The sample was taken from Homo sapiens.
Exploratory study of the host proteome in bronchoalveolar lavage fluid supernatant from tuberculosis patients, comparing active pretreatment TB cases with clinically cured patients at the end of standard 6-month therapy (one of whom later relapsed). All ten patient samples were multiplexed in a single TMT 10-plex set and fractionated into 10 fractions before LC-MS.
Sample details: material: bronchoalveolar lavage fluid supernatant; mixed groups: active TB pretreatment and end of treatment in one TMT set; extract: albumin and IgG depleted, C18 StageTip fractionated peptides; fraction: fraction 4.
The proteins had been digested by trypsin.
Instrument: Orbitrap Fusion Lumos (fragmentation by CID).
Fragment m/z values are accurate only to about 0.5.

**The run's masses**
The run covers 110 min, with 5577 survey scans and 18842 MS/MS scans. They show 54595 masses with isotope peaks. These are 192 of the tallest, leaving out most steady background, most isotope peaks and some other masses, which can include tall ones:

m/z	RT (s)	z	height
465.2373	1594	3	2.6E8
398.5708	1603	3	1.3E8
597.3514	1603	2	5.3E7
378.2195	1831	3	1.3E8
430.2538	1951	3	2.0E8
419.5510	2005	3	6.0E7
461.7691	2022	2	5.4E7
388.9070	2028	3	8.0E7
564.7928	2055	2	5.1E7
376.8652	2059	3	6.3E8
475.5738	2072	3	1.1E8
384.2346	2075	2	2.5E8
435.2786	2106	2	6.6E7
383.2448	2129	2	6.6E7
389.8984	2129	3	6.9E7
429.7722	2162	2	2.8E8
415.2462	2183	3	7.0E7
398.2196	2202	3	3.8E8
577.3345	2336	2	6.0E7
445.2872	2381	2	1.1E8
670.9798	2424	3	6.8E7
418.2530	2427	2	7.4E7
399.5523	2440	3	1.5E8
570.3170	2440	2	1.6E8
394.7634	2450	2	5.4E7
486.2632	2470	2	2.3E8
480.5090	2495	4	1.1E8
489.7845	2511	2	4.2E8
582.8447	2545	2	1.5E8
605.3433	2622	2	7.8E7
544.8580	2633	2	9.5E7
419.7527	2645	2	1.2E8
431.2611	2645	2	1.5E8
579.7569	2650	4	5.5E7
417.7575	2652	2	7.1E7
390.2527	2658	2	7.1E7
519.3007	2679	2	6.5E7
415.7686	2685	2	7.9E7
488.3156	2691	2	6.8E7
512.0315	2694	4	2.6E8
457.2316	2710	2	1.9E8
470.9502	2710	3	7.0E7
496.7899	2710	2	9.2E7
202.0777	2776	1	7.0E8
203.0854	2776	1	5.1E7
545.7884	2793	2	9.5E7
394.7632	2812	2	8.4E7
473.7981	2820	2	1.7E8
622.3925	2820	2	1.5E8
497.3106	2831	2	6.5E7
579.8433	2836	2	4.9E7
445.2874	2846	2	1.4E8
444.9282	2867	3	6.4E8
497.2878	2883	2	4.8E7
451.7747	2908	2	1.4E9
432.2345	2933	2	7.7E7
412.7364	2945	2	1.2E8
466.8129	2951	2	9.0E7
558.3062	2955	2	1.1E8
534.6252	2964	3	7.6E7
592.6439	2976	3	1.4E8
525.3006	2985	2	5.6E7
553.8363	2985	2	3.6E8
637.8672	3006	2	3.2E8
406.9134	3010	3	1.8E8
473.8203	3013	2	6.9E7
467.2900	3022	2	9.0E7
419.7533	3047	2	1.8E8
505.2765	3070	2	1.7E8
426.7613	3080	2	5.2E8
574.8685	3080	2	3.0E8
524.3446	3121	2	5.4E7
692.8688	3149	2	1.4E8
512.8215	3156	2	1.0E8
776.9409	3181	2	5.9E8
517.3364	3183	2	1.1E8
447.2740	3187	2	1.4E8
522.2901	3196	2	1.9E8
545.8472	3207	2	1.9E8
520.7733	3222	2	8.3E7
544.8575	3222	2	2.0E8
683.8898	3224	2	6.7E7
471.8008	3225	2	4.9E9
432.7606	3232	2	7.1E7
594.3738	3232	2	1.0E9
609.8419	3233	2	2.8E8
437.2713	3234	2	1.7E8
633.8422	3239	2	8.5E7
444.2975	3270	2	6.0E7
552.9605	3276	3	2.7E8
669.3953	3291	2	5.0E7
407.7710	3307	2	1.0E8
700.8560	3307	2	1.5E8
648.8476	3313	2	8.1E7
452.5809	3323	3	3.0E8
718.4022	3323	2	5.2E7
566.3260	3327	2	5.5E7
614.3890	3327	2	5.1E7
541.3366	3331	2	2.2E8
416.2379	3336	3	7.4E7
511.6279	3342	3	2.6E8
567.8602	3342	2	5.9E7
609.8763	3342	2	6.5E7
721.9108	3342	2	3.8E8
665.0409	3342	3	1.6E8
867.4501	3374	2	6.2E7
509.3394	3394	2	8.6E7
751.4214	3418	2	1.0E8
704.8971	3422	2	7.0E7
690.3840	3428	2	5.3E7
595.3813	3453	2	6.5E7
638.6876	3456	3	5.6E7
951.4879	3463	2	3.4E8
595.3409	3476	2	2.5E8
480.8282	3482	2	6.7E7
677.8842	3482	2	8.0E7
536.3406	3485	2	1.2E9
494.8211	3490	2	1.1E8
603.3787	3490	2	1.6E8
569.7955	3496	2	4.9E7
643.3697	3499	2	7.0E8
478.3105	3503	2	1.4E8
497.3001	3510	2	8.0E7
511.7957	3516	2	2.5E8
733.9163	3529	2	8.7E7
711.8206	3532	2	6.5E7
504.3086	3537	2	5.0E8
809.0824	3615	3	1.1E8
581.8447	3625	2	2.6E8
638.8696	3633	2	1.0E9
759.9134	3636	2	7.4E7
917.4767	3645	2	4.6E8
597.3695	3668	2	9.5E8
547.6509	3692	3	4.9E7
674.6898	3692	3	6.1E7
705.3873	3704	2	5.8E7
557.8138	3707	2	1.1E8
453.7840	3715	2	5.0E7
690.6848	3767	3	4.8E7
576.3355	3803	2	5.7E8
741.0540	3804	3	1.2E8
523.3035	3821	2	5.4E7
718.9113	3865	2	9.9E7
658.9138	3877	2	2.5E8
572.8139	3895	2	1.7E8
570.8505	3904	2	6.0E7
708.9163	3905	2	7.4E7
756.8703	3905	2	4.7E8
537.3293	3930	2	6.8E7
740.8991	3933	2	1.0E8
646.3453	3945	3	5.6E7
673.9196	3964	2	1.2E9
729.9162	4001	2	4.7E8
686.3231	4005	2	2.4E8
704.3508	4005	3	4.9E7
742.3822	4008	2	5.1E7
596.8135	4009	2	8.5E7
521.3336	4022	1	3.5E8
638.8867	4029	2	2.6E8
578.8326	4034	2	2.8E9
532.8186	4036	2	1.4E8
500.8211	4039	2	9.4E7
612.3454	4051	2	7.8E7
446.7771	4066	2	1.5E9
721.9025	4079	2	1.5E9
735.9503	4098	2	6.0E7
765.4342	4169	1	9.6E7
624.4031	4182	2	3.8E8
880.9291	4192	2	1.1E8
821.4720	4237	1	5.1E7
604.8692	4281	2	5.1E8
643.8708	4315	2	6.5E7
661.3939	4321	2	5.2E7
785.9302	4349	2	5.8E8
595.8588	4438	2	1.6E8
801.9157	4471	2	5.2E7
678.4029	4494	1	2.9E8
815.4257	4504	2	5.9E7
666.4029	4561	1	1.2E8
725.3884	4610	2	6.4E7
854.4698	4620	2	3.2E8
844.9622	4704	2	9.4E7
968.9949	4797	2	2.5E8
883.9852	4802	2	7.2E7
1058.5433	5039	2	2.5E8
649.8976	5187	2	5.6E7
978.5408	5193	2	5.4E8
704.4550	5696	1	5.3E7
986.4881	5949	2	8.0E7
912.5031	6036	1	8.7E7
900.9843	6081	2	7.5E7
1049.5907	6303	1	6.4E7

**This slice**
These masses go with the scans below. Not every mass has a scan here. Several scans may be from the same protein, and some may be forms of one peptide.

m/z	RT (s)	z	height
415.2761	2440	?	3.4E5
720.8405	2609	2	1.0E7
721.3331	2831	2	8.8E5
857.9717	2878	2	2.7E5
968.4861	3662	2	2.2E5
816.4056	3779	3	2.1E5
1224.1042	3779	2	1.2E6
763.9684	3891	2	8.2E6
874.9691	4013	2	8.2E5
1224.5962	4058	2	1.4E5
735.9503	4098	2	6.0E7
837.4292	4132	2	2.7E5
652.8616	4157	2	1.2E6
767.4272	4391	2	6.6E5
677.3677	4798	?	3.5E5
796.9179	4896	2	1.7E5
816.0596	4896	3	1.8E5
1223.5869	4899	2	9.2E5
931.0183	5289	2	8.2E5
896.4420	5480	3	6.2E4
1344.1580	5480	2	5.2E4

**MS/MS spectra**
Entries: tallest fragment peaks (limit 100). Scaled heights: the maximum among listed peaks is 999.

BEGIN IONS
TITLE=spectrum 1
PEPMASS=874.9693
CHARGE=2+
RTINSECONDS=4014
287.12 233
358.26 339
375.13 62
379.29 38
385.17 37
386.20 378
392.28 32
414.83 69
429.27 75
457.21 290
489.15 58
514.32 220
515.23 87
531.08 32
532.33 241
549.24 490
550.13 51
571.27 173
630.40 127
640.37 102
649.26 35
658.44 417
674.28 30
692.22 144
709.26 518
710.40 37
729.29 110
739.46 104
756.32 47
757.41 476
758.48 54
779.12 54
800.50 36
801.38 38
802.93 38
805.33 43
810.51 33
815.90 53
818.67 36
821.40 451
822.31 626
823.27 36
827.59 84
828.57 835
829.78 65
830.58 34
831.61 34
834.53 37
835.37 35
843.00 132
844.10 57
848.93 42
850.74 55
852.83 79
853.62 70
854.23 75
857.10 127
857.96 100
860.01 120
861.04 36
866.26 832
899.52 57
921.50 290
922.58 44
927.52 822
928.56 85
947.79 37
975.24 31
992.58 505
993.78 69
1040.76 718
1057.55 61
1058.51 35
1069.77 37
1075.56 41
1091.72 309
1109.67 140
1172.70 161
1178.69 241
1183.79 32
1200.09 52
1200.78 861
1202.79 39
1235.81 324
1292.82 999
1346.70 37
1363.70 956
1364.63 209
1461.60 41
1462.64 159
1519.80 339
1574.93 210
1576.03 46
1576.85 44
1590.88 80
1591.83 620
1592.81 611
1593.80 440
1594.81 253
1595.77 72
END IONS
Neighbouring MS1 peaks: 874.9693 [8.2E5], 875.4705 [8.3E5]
Marked peaks: y4 at 549.24 | y5 +C[+57.0215] at 709.26 | y6 +L at 822.31 | y7 +V at 921.50 | y8 +A at 992.58 | y9 +V at 1091.72 | y10 +S at 1178.69 | y11 +G at 1235.81 | y12 +G at 1292.82 | y13 +A at 1363.70 | y14 +V at 1462.64 | b1 +[+229.1629]-G at 287.12 | b2 +V at 386.20 | b3 +A at 457.21 | b4 +G at 514.32 | b5 +G at 571.27 | b6 +S at 658.44 | b7 +V at 757.41 | b8 +A at 828.57 | b9 +V at 927.52 | b10 +L at 1040.76 | b11 +C[+57.0215] at 1200.78 | b14 +PYN at 1574.93 | y4-NH3 at 532.33 | y5-NH3 at 692.22 | y6-NH3 at 805.33 | y13-NH3 at 1346.70 | b6-H2O at 640.37 | b7-H2O at 739.46 | b8-H2O at 810.51 | a2 at 358.26 | a3 at 429.27 | a6 at 630.40 | a8 at 800.50 | a11 at 1172.70 | precursor-H2O++ at 866.26 | b4 isotope at 515.23 | y4 isotope at 550.13 | y5 isotope at 710.40 | b7 isotope at 758.48 | y6 isotope at 823.27 | y7 isotope at 922.58 | b9 isotope at 928.56 | y8 isotope at 993.78 | y13 isotope at 1364.63 | b14 isotope at 1576.03
Proposed sequence: [+229.1629]-GVAGGSVAVLC[+57.0215]PYNR
Conf.: firm
Source protein: Polymeric immunoglobulin receptor (PIGR, P01833)

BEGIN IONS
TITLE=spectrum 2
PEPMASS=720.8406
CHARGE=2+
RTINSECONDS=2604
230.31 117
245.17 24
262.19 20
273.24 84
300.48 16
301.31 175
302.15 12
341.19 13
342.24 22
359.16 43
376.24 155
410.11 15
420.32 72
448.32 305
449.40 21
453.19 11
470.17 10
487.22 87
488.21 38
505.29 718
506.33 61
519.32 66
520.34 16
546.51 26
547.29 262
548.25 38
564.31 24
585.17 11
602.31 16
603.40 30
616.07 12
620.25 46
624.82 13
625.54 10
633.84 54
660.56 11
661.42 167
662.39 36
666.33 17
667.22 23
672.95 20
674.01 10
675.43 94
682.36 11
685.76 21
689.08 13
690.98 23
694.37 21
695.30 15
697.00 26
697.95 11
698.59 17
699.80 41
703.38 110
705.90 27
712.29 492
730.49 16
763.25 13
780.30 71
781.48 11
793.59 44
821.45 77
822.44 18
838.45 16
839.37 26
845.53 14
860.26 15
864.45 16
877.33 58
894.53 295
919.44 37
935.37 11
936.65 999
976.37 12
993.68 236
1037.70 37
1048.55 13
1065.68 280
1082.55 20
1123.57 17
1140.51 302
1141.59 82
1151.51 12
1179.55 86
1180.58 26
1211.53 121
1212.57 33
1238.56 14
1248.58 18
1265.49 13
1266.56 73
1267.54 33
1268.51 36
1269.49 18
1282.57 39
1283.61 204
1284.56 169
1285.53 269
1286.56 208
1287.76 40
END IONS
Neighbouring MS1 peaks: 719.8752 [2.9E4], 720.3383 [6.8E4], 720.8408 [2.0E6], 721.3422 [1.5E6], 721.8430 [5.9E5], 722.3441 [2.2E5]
Marked peaks: y3 +NSR at 376.24 | y4 +E at 505.29 | y5 +D at 620.25 | y6 +C[+57.0215] at 780.30 | y7 +N at 894.53 | y9 +FV at 1140.51 | b1 +[+229.1629]-A at 301.31 | b2 +F at 448.32 | b3 +V at 547.29 | b4 +N at 661.42 | b5 +C[+57.0215] at 821.45 | b6 +D at 936.65 | b7 +E at 1065.68 | b8 +N at 1179.55 | b9 +S at 1266.56 | y2-NH3 at 245.17 | y3-NH3 at 359.16 | y4-H2O at 487.22 | y7-NH3 at 877.33 | b6-NH3 at 919.44 | a1 at 273.24 | a2 at 420.32 | a3 at 519.32 | precursor-H2O++ at 712.29 | b2 isotope at 449.40 | y4 isotope at 506.33 | b3 isotope at 548.25 | b4 isotope at 662.39 | y6 isotope at 781.48 | b5 isotope at 822.44 | y9 isotope at 1141.59 | b8 isotope at 1180.58 | b9 isotope at 1267.54
Proposed sequence: [+229.1629]-AFVNC[+57.0215]DENSR
Conf.: firm
Source protein: Polymeric immunoglobulin receptor (PIGR, P01833)

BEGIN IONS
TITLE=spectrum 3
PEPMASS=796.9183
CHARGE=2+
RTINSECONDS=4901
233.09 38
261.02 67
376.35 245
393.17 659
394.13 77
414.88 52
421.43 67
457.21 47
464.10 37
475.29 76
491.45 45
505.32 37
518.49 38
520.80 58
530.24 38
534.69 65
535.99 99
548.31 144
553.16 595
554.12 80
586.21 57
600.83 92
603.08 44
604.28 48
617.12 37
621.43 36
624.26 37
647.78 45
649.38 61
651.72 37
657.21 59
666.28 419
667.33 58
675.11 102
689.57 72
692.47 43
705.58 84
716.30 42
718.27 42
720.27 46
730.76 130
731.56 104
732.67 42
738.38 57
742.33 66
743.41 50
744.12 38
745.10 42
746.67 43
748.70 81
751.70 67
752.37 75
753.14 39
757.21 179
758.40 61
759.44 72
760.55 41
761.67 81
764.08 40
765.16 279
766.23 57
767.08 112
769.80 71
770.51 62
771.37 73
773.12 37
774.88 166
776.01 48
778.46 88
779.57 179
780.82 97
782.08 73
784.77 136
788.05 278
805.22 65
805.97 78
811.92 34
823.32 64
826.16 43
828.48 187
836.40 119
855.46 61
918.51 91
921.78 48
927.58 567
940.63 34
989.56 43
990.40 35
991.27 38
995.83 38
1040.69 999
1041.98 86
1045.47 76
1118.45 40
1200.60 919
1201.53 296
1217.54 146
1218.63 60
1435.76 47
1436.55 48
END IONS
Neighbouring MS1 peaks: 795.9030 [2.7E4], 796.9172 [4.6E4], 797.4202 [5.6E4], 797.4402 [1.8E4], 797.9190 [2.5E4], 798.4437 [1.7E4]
Against scan 1, the neutral mass is about 156.10 Da lighter. The peaks in common include scan 1's b3, b8, b9, b10 and b11. Moved by the same mass: scan 1's y4 to 393.17 (y3 here), y5 to 553.16 (y4 here), y6 to 666.28 (y5 here), y8 to 836.40 (y7 here).
Marked peaks: y3 +PYN at 393.17 | y4 +C[+57.0215] at 553.16 | y5 +L at 666.28 | y7 +AV at 836.40 | b3 +[+229.1629]-GVA at 457.21 | b8 at 828.48 | b9 +V at 927.58 | b10 +L at 1040.69 | b11 +C[+57.0215] at 1200.60 | y8-NH3 at 918.51 | y11-H2O at 1118.45 | precursor-H2O++ at 788.05 | y3 isotope at 394.13 | y4 isotope at 554.12 | y5 isotope at 667.33 | b11 isotope at 1201.53
Proposed sequence: [+229.1629]-GVAGGSVAVLC[+57.0215]PYN
Conf.: good
Source protein: Polymeric immunoglobulin receptor (PIGR, P01833)

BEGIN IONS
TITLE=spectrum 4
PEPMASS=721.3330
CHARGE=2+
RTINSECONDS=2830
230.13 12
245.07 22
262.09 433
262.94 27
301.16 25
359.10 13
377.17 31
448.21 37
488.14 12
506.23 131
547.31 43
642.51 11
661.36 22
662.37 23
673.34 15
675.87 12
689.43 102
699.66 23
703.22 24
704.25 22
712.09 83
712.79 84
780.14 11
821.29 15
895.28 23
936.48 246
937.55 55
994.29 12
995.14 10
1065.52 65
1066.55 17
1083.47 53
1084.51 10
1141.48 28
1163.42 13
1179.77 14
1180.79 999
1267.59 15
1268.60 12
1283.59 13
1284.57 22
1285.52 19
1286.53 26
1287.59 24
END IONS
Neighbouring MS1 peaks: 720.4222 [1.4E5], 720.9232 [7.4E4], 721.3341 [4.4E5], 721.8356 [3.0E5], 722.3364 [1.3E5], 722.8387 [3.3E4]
Relative to scan 2, the neutral mass is about 0.98 Da heavier. Shared peaks include scan 2's b1, b2, b3, b4, b6 and b7.
Marked peaks: y2 +SR at 262.09 | y3 +N[+0.9840] at 377.17 | y4 +E at 506.23 | y7 +NC[+57.0215]D at 895.28 | y9 +FV at 1141.48 | b1 +[+229.1629]-A at 301.16 | b2 +F at 448.21 | b3 +V at 547.31 | b4 +N at 661.36 | b6 +C[+57.0215]D at 936.48 | b7 +E at 1065.52 | y2-NH3 at 245.07 | b8-NH3 at 1163.42 | precursor-H2O++ at 712.09 | b6 isotope at 937.55 | b7 isotope at 1066.55
Proposed sequence: [+229.1629]-AFVNC[+57.0215]DEN[+0.9840]SR
Conf.: firm
Source protein: Polymeric immunoglobulin receptor (PIGR, P01833)

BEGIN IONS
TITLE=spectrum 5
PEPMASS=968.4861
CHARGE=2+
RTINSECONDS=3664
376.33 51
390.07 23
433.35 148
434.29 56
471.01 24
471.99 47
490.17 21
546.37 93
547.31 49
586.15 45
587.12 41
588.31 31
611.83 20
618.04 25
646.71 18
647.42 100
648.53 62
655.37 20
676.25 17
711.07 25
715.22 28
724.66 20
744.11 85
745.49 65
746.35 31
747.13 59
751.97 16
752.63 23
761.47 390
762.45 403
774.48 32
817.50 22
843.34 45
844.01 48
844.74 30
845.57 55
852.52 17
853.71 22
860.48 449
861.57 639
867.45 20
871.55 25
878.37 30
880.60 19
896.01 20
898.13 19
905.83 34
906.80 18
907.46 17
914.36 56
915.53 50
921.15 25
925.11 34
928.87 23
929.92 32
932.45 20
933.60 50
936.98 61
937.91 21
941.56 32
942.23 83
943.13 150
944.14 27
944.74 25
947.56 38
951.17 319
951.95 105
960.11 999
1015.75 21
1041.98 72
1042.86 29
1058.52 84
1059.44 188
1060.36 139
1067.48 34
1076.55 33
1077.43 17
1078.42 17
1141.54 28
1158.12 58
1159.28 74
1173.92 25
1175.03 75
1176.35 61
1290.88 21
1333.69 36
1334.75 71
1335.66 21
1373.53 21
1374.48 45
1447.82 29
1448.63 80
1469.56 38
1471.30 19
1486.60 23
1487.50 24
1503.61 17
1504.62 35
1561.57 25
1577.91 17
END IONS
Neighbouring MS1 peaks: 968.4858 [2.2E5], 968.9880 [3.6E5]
Marked peaks: y1 +K[+229.1629] at 376.33 | y2 +G at 433.35 | y3 +L at 546.37 | y4 +T at 647.42 | y5 +N at 761.47 | y6 +V at 860.48 | y10 at 1333.69 | y11 +N at 1447.82 | b8 at 878.37 | b10 +VV at 1076.55 | b14 at 1503.61 | y7-H2O at 941.56 | b6-NH3 at 586.15 | b10-NH3 at 1059.44 | b13-NH3 at 1373.53 | b14-NH3 at 1486.60 | y8 or b10-H2O at 1058.52 | y2 isotope at 434.29 | b10-NH3 isotope at 1060.36 | b10 isotope at 1077.43 | b14-NH3 isotope at 1487.50
Proposed sequence: QSSGENC[+57.0215]DVVVNTLGK[+229.1629]
Conf.: firm
Source protein: Polymeric immunoglobulin receptor (PIGR, P01833)

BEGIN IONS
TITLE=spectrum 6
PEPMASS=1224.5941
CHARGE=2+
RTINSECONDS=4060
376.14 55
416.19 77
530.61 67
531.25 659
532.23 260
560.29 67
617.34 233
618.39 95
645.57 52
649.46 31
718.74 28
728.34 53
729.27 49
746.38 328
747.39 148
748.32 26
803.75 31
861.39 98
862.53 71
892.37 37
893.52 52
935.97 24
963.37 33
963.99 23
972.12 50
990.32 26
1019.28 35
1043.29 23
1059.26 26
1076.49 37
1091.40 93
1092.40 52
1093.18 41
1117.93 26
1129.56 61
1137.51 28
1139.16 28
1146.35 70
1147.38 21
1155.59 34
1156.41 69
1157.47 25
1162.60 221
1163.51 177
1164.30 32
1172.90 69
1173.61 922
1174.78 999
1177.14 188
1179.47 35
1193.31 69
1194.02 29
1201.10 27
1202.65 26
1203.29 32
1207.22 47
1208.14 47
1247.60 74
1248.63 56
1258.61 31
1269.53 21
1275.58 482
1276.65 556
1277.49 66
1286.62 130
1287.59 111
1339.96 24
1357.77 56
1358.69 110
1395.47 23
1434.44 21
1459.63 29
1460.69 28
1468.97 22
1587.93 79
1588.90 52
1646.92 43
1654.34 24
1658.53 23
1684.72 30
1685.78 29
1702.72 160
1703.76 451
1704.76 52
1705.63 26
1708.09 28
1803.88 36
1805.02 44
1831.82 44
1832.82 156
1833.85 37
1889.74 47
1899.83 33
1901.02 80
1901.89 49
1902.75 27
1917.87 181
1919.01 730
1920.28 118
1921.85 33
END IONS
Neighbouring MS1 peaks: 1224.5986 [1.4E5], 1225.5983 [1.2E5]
Marked peaks: y1 +K[+229.1629] at 376.14 | y3 +PS at 560.29 | y4 +G at 617.34 | y5 +E at 746.38 | y6 +D at 861.39 | y8 +SQ at 1076.49 | y9 +P at 1173.61 | y10 +L at 1286.62 | y11 +A at 1357.77 | y15 at 1803.88 | y16 +N at 1917.87 | b1 +[+229.1629]-W at 416.19 | b2 +N[+0.9840] at 531.25 | b6 at 963.37 | b7 +Q at 1091.40 | b8 +A at 1162.60 | b9 +L at 1275.58 | b11 +PS at 1459.63 | b14 +QDE at 1831.82 | y9-H2O at 1155.59 | y10-NH3 at 1269.53 | y16-H2O at 1899.83 | b9-NH3 at 1258.61 | a9 at 1247.60 | b13 or y14 at 1702.72 | b2 isotope at 532.23 | y4 isotope at 618.39 | y5 isotope at 747.39 | b7 isotope at 1092.40 | b8 isotope at 1163.51 | y10 isotope at 1287.59 | b11 isotope at 1460.69 | y15 isotope at 1805.02
Proposed sequence: [+229.1629]-WN[+0.9840]NTGC[+57.0215]QALPSQDEGPSK[+229.1629]
Conf.: good
Source protein: Polymeric immunoglobulin receptor (PIGR, P01833)

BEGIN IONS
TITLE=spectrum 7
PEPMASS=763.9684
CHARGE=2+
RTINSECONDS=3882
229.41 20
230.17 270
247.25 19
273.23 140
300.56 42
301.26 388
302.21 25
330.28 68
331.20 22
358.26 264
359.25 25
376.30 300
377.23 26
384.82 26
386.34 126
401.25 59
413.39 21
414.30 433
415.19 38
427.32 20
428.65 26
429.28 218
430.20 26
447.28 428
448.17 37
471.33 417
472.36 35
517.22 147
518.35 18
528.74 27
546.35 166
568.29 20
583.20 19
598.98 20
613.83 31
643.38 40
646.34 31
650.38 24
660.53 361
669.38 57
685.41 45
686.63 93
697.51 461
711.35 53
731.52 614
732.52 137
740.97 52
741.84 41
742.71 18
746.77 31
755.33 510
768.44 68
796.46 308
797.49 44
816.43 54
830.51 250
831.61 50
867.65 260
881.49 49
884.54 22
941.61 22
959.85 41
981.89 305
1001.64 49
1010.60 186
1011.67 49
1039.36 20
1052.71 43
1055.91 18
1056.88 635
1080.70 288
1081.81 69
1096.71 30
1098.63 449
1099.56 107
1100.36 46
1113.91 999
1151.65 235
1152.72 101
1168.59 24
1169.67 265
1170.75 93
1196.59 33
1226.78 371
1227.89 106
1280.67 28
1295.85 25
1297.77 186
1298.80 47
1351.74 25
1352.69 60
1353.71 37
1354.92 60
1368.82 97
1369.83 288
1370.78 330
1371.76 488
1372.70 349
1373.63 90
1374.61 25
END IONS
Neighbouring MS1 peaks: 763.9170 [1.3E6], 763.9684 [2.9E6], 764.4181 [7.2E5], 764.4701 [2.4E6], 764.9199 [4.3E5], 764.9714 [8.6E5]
Marked peaks: y1 +K[+229.1629] at 376.30 | y2 +A at 447.28 | y3 +V at 546.35 | y4 +N at 660.53 | y5 +A at 731.52 | y6 +V at 830.51 | y8 +PE at 1056.88 | y9 +G at 1113.91 | y10 +L at 1226.78 | b1 +[+229.1629]-A at 301.26 | b2 +L at 414.30 | b3 +G at 471.33 | b5 +PE at 697.51 | b6 +V at 796.46 | b7 +A at 867.65 | b9 +NV at 1080.70 | b10 +A at 1151.65 | y1-H2O at 358.26 | y2-H2O at 429.28 | y4-NH3 at 643.38 | y7-H2O at 941.61 | y9-NH3 at 1096.71 | a1 at 273.23 | a2 at 386.34 | a9 at 1052.71 | precursor-H2O++ at 755.33 | y1 isotope at 377.23 | b2 isotope at 415.19 | y2-H2O isotope at 430.20 | y2 isotope at 448.17 | b3 isotope at 472.36 | y5 isotope at 732.52 | b6 isotope at 797.49 | y6 isotope at 831.61 | b9 isotope at 1081.81 | b10 isotope at 1152.72 | y10 isotope at 1227.89
Proposed sequence: [+229.1629]-ALGPEVANVAK[+229.1629]
Conf.: firm
Source protein: Polymeric immunoglobulin receptor (PIGR, P01833)

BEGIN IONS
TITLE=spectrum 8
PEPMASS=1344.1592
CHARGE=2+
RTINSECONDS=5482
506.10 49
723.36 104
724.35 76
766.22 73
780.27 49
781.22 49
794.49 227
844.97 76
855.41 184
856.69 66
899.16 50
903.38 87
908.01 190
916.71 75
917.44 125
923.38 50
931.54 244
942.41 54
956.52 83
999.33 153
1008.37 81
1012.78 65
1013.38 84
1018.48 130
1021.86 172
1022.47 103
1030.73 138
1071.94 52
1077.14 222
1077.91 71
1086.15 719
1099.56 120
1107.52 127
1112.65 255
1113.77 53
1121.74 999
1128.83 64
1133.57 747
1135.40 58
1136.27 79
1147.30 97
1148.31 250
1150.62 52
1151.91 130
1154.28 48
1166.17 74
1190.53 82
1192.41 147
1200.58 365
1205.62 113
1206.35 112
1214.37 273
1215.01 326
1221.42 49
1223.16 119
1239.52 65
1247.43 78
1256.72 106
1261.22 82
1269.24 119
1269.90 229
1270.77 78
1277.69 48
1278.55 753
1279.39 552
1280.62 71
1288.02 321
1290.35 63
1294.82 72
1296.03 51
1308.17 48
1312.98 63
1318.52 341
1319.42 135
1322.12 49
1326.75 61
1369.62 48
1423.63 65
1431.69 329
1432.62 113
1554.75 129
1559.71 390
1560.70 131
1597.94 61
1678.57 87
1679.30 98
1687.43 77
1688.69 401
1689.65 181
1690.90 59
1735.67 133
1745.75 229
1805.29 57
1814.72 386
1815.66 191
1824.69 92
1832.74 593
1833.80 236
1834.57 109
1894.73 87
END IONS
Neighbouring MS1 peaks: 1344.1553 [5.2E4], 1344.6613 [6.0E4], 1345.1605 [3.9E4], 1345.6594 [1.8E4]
Marked peaks: y7 at 855.41 | y8 +S at 942.41 | y9 +G at 999.33 | y11 +QE at 1256.72 | y12 +L at 1369.62 | y14 +GQ at 1554.75 | y21++ at 1148.31 | b2 +[+229.1629]-YL at 506.10 | b4 +C[+57.0215]G at 723.36 | b5 +A at 794.49 | b6 +H at 931.54 | b7 +S at 1018.48 | b8 +D at 1133.57 | b9 +G at 1190.53 | b10 +Q at 1318.52 | b11 +L at 1431.69 | b12 +Q at 1559.71 | b13 +E at 1688.69 | b14 +G at 1745.75 | b15 +S at 1832.74 | b18++ +PIQ at 1086.15 | b19++ +A at 1121.74 | b20++ +W at 1215.01 | b21++ +Q at 1278.55 | y11-NH3 at 1239.52 | b15-H2O at 1814.72 | a6 at 903.38 | b10 isotope at 1319.42 | b11 isotope at 1432.62 | b12 isotope at 1560.70 | b13 isotope at 1689.65 | b15-H2O isotope at 1815.66 | b15 isotope at 1833.80
Proposed sequence: [+229.1629]-YLC[+57.0215]GAHSDGQLQEGSPIQAWQL
Conf.: firm
Source protein: Polymeric immunoglobulin receptor (PIGR, P01833)

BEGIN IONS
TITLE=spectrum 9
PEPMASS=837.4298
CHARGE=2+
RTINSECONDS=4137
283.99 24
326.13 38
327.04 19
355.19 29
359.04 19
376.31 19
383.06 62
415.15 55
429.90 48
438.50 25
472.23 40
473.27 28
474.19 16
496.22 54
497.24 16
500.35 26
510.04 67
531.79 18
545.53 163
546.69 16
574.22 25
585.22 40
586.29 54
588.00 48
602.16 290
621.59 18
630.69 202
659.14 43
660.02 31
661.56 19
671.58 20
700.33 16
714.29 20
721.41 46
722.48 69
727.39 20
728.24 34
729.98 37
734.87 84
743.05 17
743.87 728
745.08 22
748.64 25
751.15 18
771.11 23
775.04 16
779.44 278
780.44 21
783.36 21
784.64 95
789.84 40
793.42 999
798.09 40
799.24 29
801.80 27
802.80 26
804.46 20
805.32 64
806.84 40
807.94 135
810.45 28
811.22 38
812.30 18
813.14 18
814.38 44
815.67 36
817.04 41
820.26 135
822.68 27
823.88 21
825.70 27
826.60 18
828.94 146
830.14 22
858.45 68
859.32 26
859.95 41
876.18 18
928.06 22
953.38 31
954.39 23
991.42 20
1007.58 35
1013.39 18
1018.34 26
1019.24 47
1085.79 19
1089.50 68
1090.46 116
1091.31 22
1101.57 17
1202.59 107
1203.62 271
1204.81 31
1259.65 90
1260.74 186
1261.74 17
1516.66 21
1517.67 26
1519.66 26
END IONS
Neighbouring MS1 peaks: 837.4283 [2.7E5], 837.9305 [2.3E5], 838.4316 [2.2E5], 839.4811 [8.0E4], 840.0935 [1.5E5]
Marked peaks: y4 at 415.15 | y5 +G at 472.23 | y6 +L at 585.22 | y9 +HC[+57.0215]A at 953.38 | b3 +[+229.1629]-GSV at 473.27 | b4 +T at 574.22 | b5 +F at 721.41 | b6 +H at 858.45 | b8 +C[+57.0215]A at 1089.50 | b8++ at 545.53 | b9 +L at 1202.59 | b10 +G at 1259.65 | b12++ +PE at 743.87 | b6 isotope at 859.32 | y9 isotope at 954.39
Proposed sequence: [+229.1629]-GSVTFHC[+57.0215]ALGPEVA
Conf.: firm
Source protein: Polymeric immunoglobulin receptor (PIGR, P01833)

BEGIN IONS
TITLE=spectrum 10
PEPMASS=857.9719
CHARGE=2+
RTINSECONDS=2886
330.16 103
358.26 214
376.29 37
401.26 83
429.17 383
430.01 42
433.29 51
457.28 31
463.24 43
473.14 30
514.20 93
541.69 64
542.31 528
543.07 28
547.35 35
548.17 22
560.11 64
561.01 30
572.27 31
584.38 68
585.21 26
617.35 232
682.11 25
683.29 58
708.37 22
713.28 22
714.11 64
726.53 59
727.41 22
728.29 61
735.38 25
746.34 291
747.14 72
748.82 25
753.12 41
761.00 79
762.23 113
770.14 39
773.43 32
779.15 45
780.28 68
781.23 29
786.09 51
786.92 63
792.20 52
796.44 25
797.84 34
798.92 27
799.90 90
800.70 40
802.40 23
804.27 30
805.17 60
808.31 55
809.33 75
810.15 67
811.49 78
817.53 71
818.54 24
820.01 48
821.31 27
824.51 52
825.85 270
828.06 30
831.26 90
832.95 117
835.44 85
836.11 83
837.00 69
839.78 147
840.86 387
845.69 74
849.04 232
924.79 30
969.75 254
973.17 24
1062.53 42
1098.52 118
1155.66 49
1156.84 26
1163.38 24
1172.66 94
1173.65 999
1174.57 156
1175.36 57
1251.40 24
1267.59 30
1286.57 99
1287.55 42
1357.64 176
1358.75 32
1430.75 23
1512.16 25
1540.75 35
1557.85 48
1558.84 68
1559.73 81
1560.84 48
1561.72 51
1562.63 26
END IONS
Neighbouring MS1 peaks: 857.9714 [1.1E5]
Relative to scan 6, the neutral mass is about 733.24 Da lighter. The peaks in common include that scan's y1, y4, y5, y9, y10 and y11. Shifted by that mass: that scan's b7 to 358.26 (b1 here), b8 to 429.17 (b2 here), b9 to 542.31 (b3 here), b11 to 726.53 (b5 here), b14 to 1098.52 (b8 here).
Marked peaks: y1 +K[+229.1629] at 376.29 | y2 +S at 463.24 | y4 +GP at 617.35 | y5 +E at 746.34 | y9 at 1173.65 | y10 +L at 1286.57 | y11 +A at 1357.64 | b1 +[+229.1629]-Q at 358.26 | b2 +A at 429.17 | b3 +L at 542.31 | b5 +PS at 726.53 | b8 +QDE at 1098.52 | y5-H2O at 728.29 | b5-H2O at 708.37 | a1 at 330.16 | a2 at 401.26 | a3 at 514.20 | precursor-H2O++ at 849.04 | b2 isotope at 430.01 | b5 isotope at 727.41 | y9 isotope at 1174.57 | y10 isotope at 1287.55 | y11 isotope at 1358.75
Proposed sequence: [+229.1629]-QALPSQDEGPSK[+229.1629]
Conf.: firm
Source protein: Polymeric immunoglobulin receptor (PIGR, P01833)

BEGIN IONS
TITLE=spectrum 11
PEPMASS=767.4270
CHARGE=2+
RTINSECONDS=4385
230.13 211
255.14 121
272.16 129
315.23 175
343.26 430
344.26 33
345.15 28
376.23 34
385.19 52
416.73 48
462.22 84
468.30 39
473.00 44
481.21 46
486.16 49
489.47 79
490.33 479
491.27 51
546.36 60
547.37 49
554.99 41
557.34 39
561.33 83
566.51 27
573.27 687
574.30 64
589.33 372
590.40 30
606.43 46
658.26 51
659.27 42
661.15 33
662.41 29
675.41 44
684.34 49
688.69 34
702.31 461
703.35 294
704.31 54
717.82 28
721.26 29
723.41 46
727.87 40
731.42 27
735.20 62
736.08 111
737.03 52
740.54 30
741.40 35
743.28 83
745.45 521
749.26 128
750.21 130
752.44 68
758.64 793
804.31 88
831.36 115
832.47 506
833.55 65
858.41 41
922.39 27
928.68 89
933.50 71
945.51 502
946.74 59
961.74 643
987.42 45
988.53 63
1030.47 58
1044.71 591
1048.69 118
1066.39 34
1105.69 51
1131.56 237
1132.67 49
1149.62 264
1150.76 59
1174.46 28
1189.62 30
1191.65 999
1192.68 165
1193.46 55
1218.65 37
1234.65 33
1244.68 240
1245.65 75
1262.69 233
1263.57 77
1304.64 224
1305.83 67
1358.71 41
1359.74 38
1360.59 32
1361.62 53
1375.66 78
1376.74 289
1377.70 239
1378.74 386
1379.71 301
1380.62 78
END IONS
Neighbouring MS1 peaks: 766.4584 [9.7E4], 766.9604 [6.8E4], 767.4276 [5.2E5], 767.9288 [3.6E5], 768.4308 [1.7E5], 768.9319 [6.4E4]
Marked peaks: y2 +PR at 272.16 | y3 +I at 385.19 | y5 +ST at 573.27 | y6 +E at 702.31 | y7 +E at 831.36 | y8 +N at 945.51 | y9 +V at 1044.71 | y10 +F at 1191.65 | b1 +[+229.1629]-L at 343.26 | b2 +F at 490.33 | b3 +V at 589.33 | b5 +NE at 832.47 | b7 +ES at 1048.69 | b8 +T at 1149.62 | b9 +I at 1262.69 | b10 +P at 1359.74 | y2-NH3 at 255.14 | y4-H2O at 468.30 | y6-H2O at 684.34 | b7-H2O at 1030.47 | b8-H2O at 1131.56 | b9-H2O at 1244.68 | a1 at 315.23 | a2 at 462.22 | a3 at 561.33 | a4 at 675.41 | a6 at 933.50 | a9 at 1234.65 | precursor-H2O++ at 758.64 | b2 isotope at 491.27 | y5 isotope at 574.30 | b3 isotope at 590.40 | b5 isotope at 833.55 | b8 isotope at 1150.76 | y10 isotope at 1192.68 | b9 isotope at 1263.57 | b10 isotope at 1360.59
Proposed sequence: [+229.1629]-LFVNEESTIPR
Conf.: firm
Source protein: Polymeric immunoglobulin receptor (PIGR, P01833)

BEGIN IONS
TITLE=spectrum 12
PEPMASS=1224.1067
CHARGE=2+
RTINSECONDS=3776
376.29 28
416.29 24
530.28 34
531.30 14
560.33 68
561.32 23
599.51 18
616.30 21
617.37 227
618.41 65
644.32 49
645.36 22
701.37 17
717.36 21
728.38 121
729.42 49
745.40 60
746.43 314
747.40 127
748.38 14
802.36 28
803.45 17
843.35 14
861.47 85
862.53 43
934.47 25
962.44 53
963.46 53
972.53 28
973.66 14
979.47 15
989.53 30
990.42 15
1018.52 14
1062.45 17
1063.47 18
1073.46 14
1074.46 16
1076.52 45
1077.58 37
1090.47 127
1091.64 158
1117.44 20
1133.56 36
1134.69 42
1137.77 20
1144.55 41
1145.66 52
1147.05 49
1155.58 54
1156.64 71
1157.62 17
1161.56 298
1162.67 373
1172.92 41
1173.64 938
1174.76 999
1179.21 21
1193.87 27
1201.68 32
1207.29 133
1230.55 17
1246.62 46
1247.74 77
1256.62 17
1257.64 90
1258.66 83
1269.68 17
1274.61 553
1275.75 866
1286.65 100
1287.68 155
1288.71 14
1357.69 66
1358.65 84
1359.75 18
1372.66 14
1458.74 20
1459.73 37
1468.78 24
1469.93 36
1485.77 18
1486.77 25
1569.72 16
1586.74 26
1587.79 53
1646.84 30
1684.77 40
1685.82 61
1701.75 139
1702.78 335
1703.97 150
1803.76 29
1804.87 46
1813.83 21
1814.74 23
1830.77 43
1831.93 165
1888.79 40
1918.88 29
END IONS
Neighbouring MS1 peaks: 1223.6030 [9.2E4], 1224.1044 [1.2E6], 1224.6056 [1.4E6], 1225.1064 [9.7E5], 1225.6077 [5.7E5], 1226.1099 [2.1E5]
Compared with scan 6, this peptide measures about 0.97 Da lighter. The peaks in common include that scan's y3, y4, y5, y6, y8, y9, y10 and y11.
Marked peaks: y1 +K[+229.1629] at 376.29 | y3 +PS at 560.33 | y4 +G at 617.37 | y5 +E at 746.43 | y6 +D at 861.47 | y7 +Q at 989.53 | y8 +S at 1076.52 | y9 +P at 1173.64 | y10 +L at 1286.65 | y11 +A at 1357.69 | y14 +GC[+57.0215]Q at 1702.78 | b1 +[+229.1629]-W at 416.29 | b2 +N at 530.28 | b3 +N at 644.32 | b4 +T at 745.40 | b5 +G at 802.36 | b6 +C[+57.0215] at 962.44 | b7 +Q at 1090.47 | b8 +A at 1161.56 | b9 +L at 1274.61 | b11 +PS at 1458.74 | b12 +Q at 1586.74 | b13 +D at 1701.75 | b14 +E at 1830.77 | y7-NH3 at 972.53 | y9-H2O at 1155.58 | y9-NH3 at 1156.64 | y12-NH3 at 1468.78 | y14-NH3 at 1685.82 | b7-NH3 at 1073.46 | b8-NH3 at 1144.55 | b9-H2O at 1256.62 | b9-NH3 at 1257.64 | b12-NH3 at 1569.72 | b14-NH3 at 1813.83 | a3 at 616.30 | a4 at 717.36 | a6 at 934.47 | a8 at 1133.56 | a9 at 1246.62 | b4-NH3 or y5-H2O at 728.38 | b2 isotope at 531.30 | y3 isotope at 561.32 | y4 isotope at 618.41 | b3 isotope at 645.36 | y5 isotope at 747.40 | b5 isotope at 803.45 | y6 isotope at 862.53 | y7-NH3 isotope at 973.66 | y7 isotope at 990.42 | y8 isotope at 1077.58 | y9-NH3 isotope at 1157.62 | b9-NH3 isotope at 1258.66 | y14 isotope at 1703.97 | b14-NH3 isotope at 1814.74
Proposed sequence: [+229.1629]-WNNTGC[+57.0215]QALPSQDEGPSK[+229.1629]
Conf.: firm
Source protein: Polymeric immunoglobulin receptor (PIGR, P01833)

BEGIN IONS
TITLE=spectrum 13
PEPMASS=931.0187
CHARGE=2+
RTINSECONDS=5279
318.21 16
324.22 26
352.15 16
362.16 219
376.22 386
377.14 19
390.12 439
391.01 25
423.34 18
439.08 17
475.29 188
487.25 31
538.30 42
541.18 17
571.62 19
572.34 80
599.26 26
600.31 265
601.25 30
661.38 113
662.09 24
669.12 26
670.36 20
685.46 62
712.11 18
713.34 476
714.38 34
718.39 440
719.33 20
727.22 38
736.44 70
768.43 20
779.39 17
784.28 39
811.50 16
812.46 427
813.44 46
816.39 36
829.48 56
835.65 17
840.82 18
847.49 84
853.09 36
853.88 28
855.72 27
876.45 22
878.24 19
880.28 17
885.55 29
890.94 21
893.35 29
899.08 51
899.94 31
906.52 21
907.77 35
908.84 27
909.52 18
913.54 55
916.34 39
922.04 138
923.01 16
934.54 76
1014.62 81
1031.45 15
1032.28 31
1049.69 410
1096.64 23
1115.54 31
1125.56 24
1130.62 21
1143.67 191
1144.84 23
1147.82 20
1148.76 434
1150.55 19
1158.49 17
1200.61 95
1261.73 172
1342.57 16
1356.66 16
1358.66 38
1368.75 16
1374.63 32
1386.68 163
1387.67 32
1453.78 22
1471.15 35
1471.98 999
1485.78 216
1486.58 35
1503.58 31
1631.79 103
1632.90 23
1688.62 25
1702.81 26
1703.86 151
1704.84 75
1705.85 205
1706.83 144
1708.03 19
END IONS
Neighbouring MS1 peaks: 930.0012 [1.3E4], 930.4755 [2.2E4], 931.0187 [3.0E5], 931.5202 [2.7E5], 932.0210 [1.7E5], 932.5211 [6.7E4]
Marked peaks: y1 +K[+229.1629] at 376.22 | y2 +V at 475.29 | y3 +W at 661.38 | y4 +G at 718.39 | y5 +E at 847.49 | y6 +S at 934.54 | y7 +D at 1049.69 | y8 +V at 1148.76 | y9 +L at 1261.73 | y11 +PL at 1471.98 | y11++ at 736.44 | b1 +[+229.1629]-C[+57.0215] at 390.12 | b2 +P at 487.25 | b3 +L at 600.31 | b4 +L at 713.34 | b5 +V at 812.46 | b7 +DS at 1014.62 | b8 +E at 1143.67 | b9 +G at 1200.61 | b10 +W at 1386.68 | b11 +V at 1485.78 | y5-H2O at 829.48 | y8-H2O at 1130.62 | y11-H2O at 1453.78 | b6-H2O at 909.52 | b8-H2O at 1125.56 | a1 at 362.16 | a3 at 572.34 | a4 at 685.46 | a10 at 1358.66 | precursor-H2O++ at 922.04 | y1 isotope at 377.14 | b1 isotope at 391.01 | b3 isotope at 601.25 | b4 isotope at 714.38 | y4 isotope at 719.33 | b5 isotope at 813.44 | b8 isotope at 1144.84 | b10 isotope at 1387.67
Proposed sequence: [+229.1629]-C[+57.0215]PLLVDSEGWVK[+229.1629]
Conf.: firm
Source protein: Polymeric immunoglobulin receptor (PIGR, P01833)

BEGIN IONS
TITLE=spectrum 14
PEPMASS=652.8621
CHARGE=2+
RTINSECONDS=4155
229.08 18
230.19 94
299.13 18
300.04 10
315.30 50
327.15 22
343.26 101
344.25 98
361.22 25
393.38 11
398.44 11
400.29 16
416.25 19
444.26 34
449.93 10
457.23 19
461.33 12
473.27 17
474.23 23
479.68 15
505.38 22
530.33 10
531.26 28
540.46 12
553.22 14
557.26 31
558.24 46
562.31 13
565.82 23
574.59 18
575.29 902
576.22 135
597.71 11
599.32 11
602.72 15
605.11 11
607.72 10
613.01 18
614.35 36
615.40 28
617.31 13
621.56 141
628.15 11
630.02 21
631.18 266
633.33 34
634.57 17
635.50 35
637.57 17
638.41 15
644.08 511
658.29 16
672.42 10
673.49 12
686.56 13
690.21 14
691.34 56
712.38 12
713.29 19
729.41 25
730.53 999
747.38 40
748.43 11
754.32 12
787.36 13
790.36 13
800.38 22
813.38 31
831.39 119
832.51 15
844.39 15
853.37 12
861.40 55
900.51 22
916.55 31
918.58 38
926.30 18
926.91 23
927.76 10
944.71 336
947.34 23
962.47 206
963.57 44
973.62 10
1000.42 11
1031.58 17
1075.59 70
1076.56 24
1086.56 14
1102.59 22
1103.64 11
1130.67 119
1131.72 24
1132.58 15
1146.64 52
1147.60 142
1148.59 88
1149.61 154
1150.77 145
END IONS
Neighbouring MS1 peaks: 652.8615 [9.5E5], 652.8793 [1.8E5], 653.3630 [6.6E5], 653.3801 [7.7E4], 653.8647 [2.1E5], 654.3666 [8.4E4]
Marked peaks: y2 +WR at 361.22 | y3 +L at 474.23 | y4 +T at 575.29 | y6 +GD at 747.38 | y7 +N at 861.40 | y8 +T at 962.47 | b1 +[+229.1629]-L at 343.26 | b2 +T at 444.26 | b4 +NG at 615.40 | b5 +D at 730.53 | b6 +T at 831.39 | b7 +L at 944.71 | b8 +W at 1130.67 | y4-H2O at 557.26 | y6-H2O at 729.41 | b6-H2O at 813.38 | a1 at 315.30 | a7 at 916.55 | a8 at 1102.59 | precursor-H2O++ at 644.08 | y4 isotope at 576.22 | y6 isotope at 748.43 | b6 isotope at 832.51 | y8 isotope at 963.57 | b8 isotope at 1131.72
Proposed sequence: [+229.1629]-LTNGDTLWR
Conf.: firm
Source protein: Polymeric immunoglobulin receptor (PIGR, P01833)

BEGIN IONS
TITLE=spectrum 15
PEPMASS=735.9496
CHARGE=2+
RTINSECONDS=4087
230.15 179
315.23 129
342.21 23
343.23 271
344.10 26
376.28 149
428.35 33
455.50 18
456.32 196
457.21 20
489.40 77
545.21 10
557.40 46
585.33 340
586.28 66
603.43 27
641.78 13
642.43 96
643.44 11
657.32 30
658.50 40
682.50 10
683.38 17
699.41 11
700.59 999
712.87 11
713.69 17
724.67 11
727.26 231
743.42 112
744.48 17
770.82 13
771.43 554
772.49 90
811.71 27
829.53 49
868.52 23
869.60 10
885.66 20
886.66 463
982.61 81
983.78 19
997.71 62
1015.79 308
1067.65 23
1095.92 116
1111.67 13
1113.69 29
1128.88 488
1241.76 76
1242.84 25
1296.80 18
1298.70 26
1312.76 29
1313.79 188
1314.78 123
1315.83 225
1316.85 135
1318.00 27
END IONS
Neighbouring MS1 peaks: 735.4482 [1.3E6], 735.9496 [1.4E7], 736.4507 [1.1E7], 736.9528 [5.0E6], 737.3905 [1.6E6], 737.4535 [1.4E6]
Marked peaks: y1 +K[+229.1629] at 376.28 | y2 +L at 489.40 | y3 +N at 603.43 | y4 +P at 700.59 | y5 +E at 829.53 | y6 +G at 886.66 | y7 +E at 1015.79 | y8 +I at 1128.88 | b1 +[+229.1629]-I at 343.23 | b2 +I at 456.32 | b3 +E at 585.33 | b4 +G at 642.43 | b5 +E at 771.43 | b7 +PN at 982.61 | b8 +L at 1095.92 | y5-H2O at 811.71 | y7-H2O at 997.71 | a1 at 315.23 | a2 at 428.35 | a3 at 557.40 | a5 at 743.42 | a8 at 1067.65 | precursor-H2O++ at 727.26 | b2 isotope at 457.21 | b3 isotope at 586.28 | b4 isotope at 643.44 | b5 isotope at 772.49 | b7 isotope at 983.78
Proposed sequence: [+229.1629]-IIEGEPNLK[+229.1629]
Conf.: firm
Source protein: Polymeric immunoglobulin receptor (PIGR, P01833)

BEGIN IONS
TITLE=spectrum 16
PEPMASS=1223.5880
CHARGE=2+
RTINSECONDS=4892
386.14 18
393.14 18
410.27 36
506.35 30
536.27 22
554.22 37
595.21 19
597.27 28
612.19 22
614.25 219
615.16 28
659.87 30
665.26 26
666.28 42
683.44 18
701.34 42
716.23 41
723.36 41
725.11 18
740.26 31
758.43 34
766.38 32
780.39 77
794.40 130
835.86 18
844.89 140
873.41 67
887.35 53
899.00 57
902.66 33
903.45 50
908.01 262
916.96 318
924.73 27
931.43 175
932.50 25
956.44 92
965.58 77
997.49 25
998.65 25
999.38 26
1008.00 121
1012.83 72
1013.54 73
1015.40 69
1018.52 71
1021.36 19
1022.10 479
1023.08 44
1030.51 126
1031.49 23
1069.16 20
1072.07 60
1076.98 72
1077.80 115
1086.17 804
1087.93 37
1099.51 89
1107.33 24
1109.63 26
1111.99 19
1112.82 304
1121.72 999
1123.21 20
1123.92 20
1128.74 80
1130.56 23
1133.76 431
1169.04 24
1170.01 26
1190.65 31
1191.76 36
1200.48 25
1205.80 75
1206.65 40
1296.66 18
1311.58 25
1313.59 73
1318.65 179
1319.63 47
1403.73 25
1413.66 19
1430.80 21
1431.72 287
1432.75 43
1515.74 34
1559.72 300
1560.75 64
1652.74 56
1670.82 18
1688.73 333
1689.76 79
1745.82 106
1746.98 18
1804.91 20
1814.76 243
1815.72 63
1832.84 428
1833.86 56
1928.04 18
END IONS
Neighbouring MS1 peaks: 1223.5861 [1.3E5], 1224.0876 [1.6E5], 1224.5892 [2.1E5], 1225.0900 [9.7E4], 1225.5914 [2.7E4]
Compared with scan 8, the neutral mass is about 241.14 Da lighter. Recurring here: scan 8's b10, b11, b12, b13, b14, b15, b18++ and b19++. Moved by the same mass: scan 8's y7 to 614.25 (y5 here), y8 to 701.34 (y6 here), y9 to 758.43 (y7 here), y11 to 1015.40 (y9 here), y12 to 1128.74 (y10 here).
Marked peaks: y5 at 614.25 | y6 +S at 701.34 | y7 +G at 758.43 | y8 +E at 887.35 | y9 +Q at 1015.40 | y10 +L at 1128.74 | y12 +GQ at 1313.59 | y14 +SD at 1515.74 | y15 +H at 1652.74 | b2 +[+229.1629]-YL at 506.35 | b3 +C[+57.0215] at 666.28 | b4 +G at 723.36 | b5 +A at 794.40 | b6 +H at 931.43 | b7 +S at 1018.52 | b9 +DG at 1190.65 | b10 +Q at 1318.65 | b11 +L at 1431.72 | b12 +Q at 1559.72 | b13 +E at 1688.73 | b13++ at 844.89 | b14 +G at 1745.82 | b15 +S at 1832.84 | b15++ at 916.96 | b17++ +PI at 1022.10 | b18++ +Q at 1086.17 | b19++ +A at 1121.72 | y3-H2O at 386.14 | y5-NH3 at 597.27 | y9-H2O at 997.49 | y12-NH3 at 1296.66 | b11-H2O at 1413.66 | b13-H2O at 1670.82 | b15-H2O at 1814.76 | b15-H2O++ at 908.01 | b16-H2O++ at 956.44 | a5 at 766.38 | a6 at 903.45 | a11 at 1403.73 | a15 at 1804.91 | y5 isotope at 615.16 | b6 isotope at 932.50 | b10 isotope at 1319.63 | b11 isotope at 1432.75 | b12 isotope at 1560.75 | b13 isotope at 1689.76 | b14 isotope at 1746.98 | b15 isotope at 1833.86
Proposed sequence: [+229.1629]-YLC[+57.0215]GAHSDGQLQEGSPIQAW
Conf.: firm
Source protein: Polymeric immunoglobulin receptor (PIGR, P01833)

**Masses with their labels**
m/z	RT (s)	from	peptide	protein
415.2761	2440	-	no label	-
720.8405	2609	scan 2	[+229.1629]-AFVNC[+57.0215]DENSR	PIGR
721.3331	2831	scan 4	[+229.1629]-AFVNC[+57.0215]DEN[+0.9840]SR	PIGR
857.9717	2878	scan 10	[+229.1629]-QALPSQDEGPSK[+229.1629]	PIGR
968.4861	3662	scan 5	QSSGENC[+57.0215]DVVVNTLGK[+229.1629]	PIGR
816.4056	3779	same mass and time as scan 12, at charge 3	[+229.1629]-WNNTGC[+57.0215]QALPSQDEGPSK[+229.1629]	PIGR
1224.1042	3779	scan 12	[+229.1629]-WNNTGC[+57.0215]QALPSQDEGPSK[+229.1629]	PIGR
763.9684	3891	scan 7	[+229.1629]-ALGPEVANVAK[+229.1629]	PIGR
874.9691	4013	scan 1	[+229.1629]-GVAGGSVAVLC[+57.0215]PYNR	PIGR
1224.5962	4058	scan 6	[+229.1629]-WN[+0.9840]NTGC[+57.0215]QALPSQDEGPSK[+229.1629]	PIGR
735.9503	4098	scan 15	[+229.1629]-IIEGEPNLK[+229.1629]	PIGR
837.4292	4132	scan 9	[+229.1629]-GSVTFHC[+57.0215]ALGPEVA	PIGR
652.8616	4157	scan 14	[+229.1629]-LTNGDTLWR	PIGR
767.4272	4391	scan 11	[+229.1629]-LFVNEESTIPR	PIGR
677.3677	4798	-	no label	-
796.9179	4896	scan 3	[+229.1629]-GVAGGSVAVLC[+57.0215]PYN	PIGR
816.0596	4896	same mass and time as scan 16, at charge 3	[+229.1629]-YLC[+57.0215]GAHSDGQLQEGSPIQAW	PIGR
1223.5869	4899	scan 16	[+229.1629]-YLC[+57.0215]GAHSDGQLQEGSPIQAW	PIGR
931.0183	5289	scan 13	[+229.1629]-C[+57.0215]PLLVDSEGWVK[+229.1629]	PIGR
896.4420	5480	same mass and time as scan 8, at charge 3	[+229.1629]-YLC[+57.0215]GAHSDGQLQEGSPIQAWQL	PIGR
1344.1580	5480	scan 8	[+229.1629]-YLC[+57.0215]GAHSDGQLQEGSPIQAWQL	PIGR

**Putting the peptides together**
- Scans 1, 2, 3, 4, 5, 6, 7, 8, 9, 10, 11, 12, 13, 14, 15 and 16: 14 peptides of Polymeric immunoglobulin receptor (PIGR, P01833). These scans cover residues 251-268, 273-288, 323-354, 361-375, 395-406, 442-450, 457-465 and 498-525 of its 764 residues.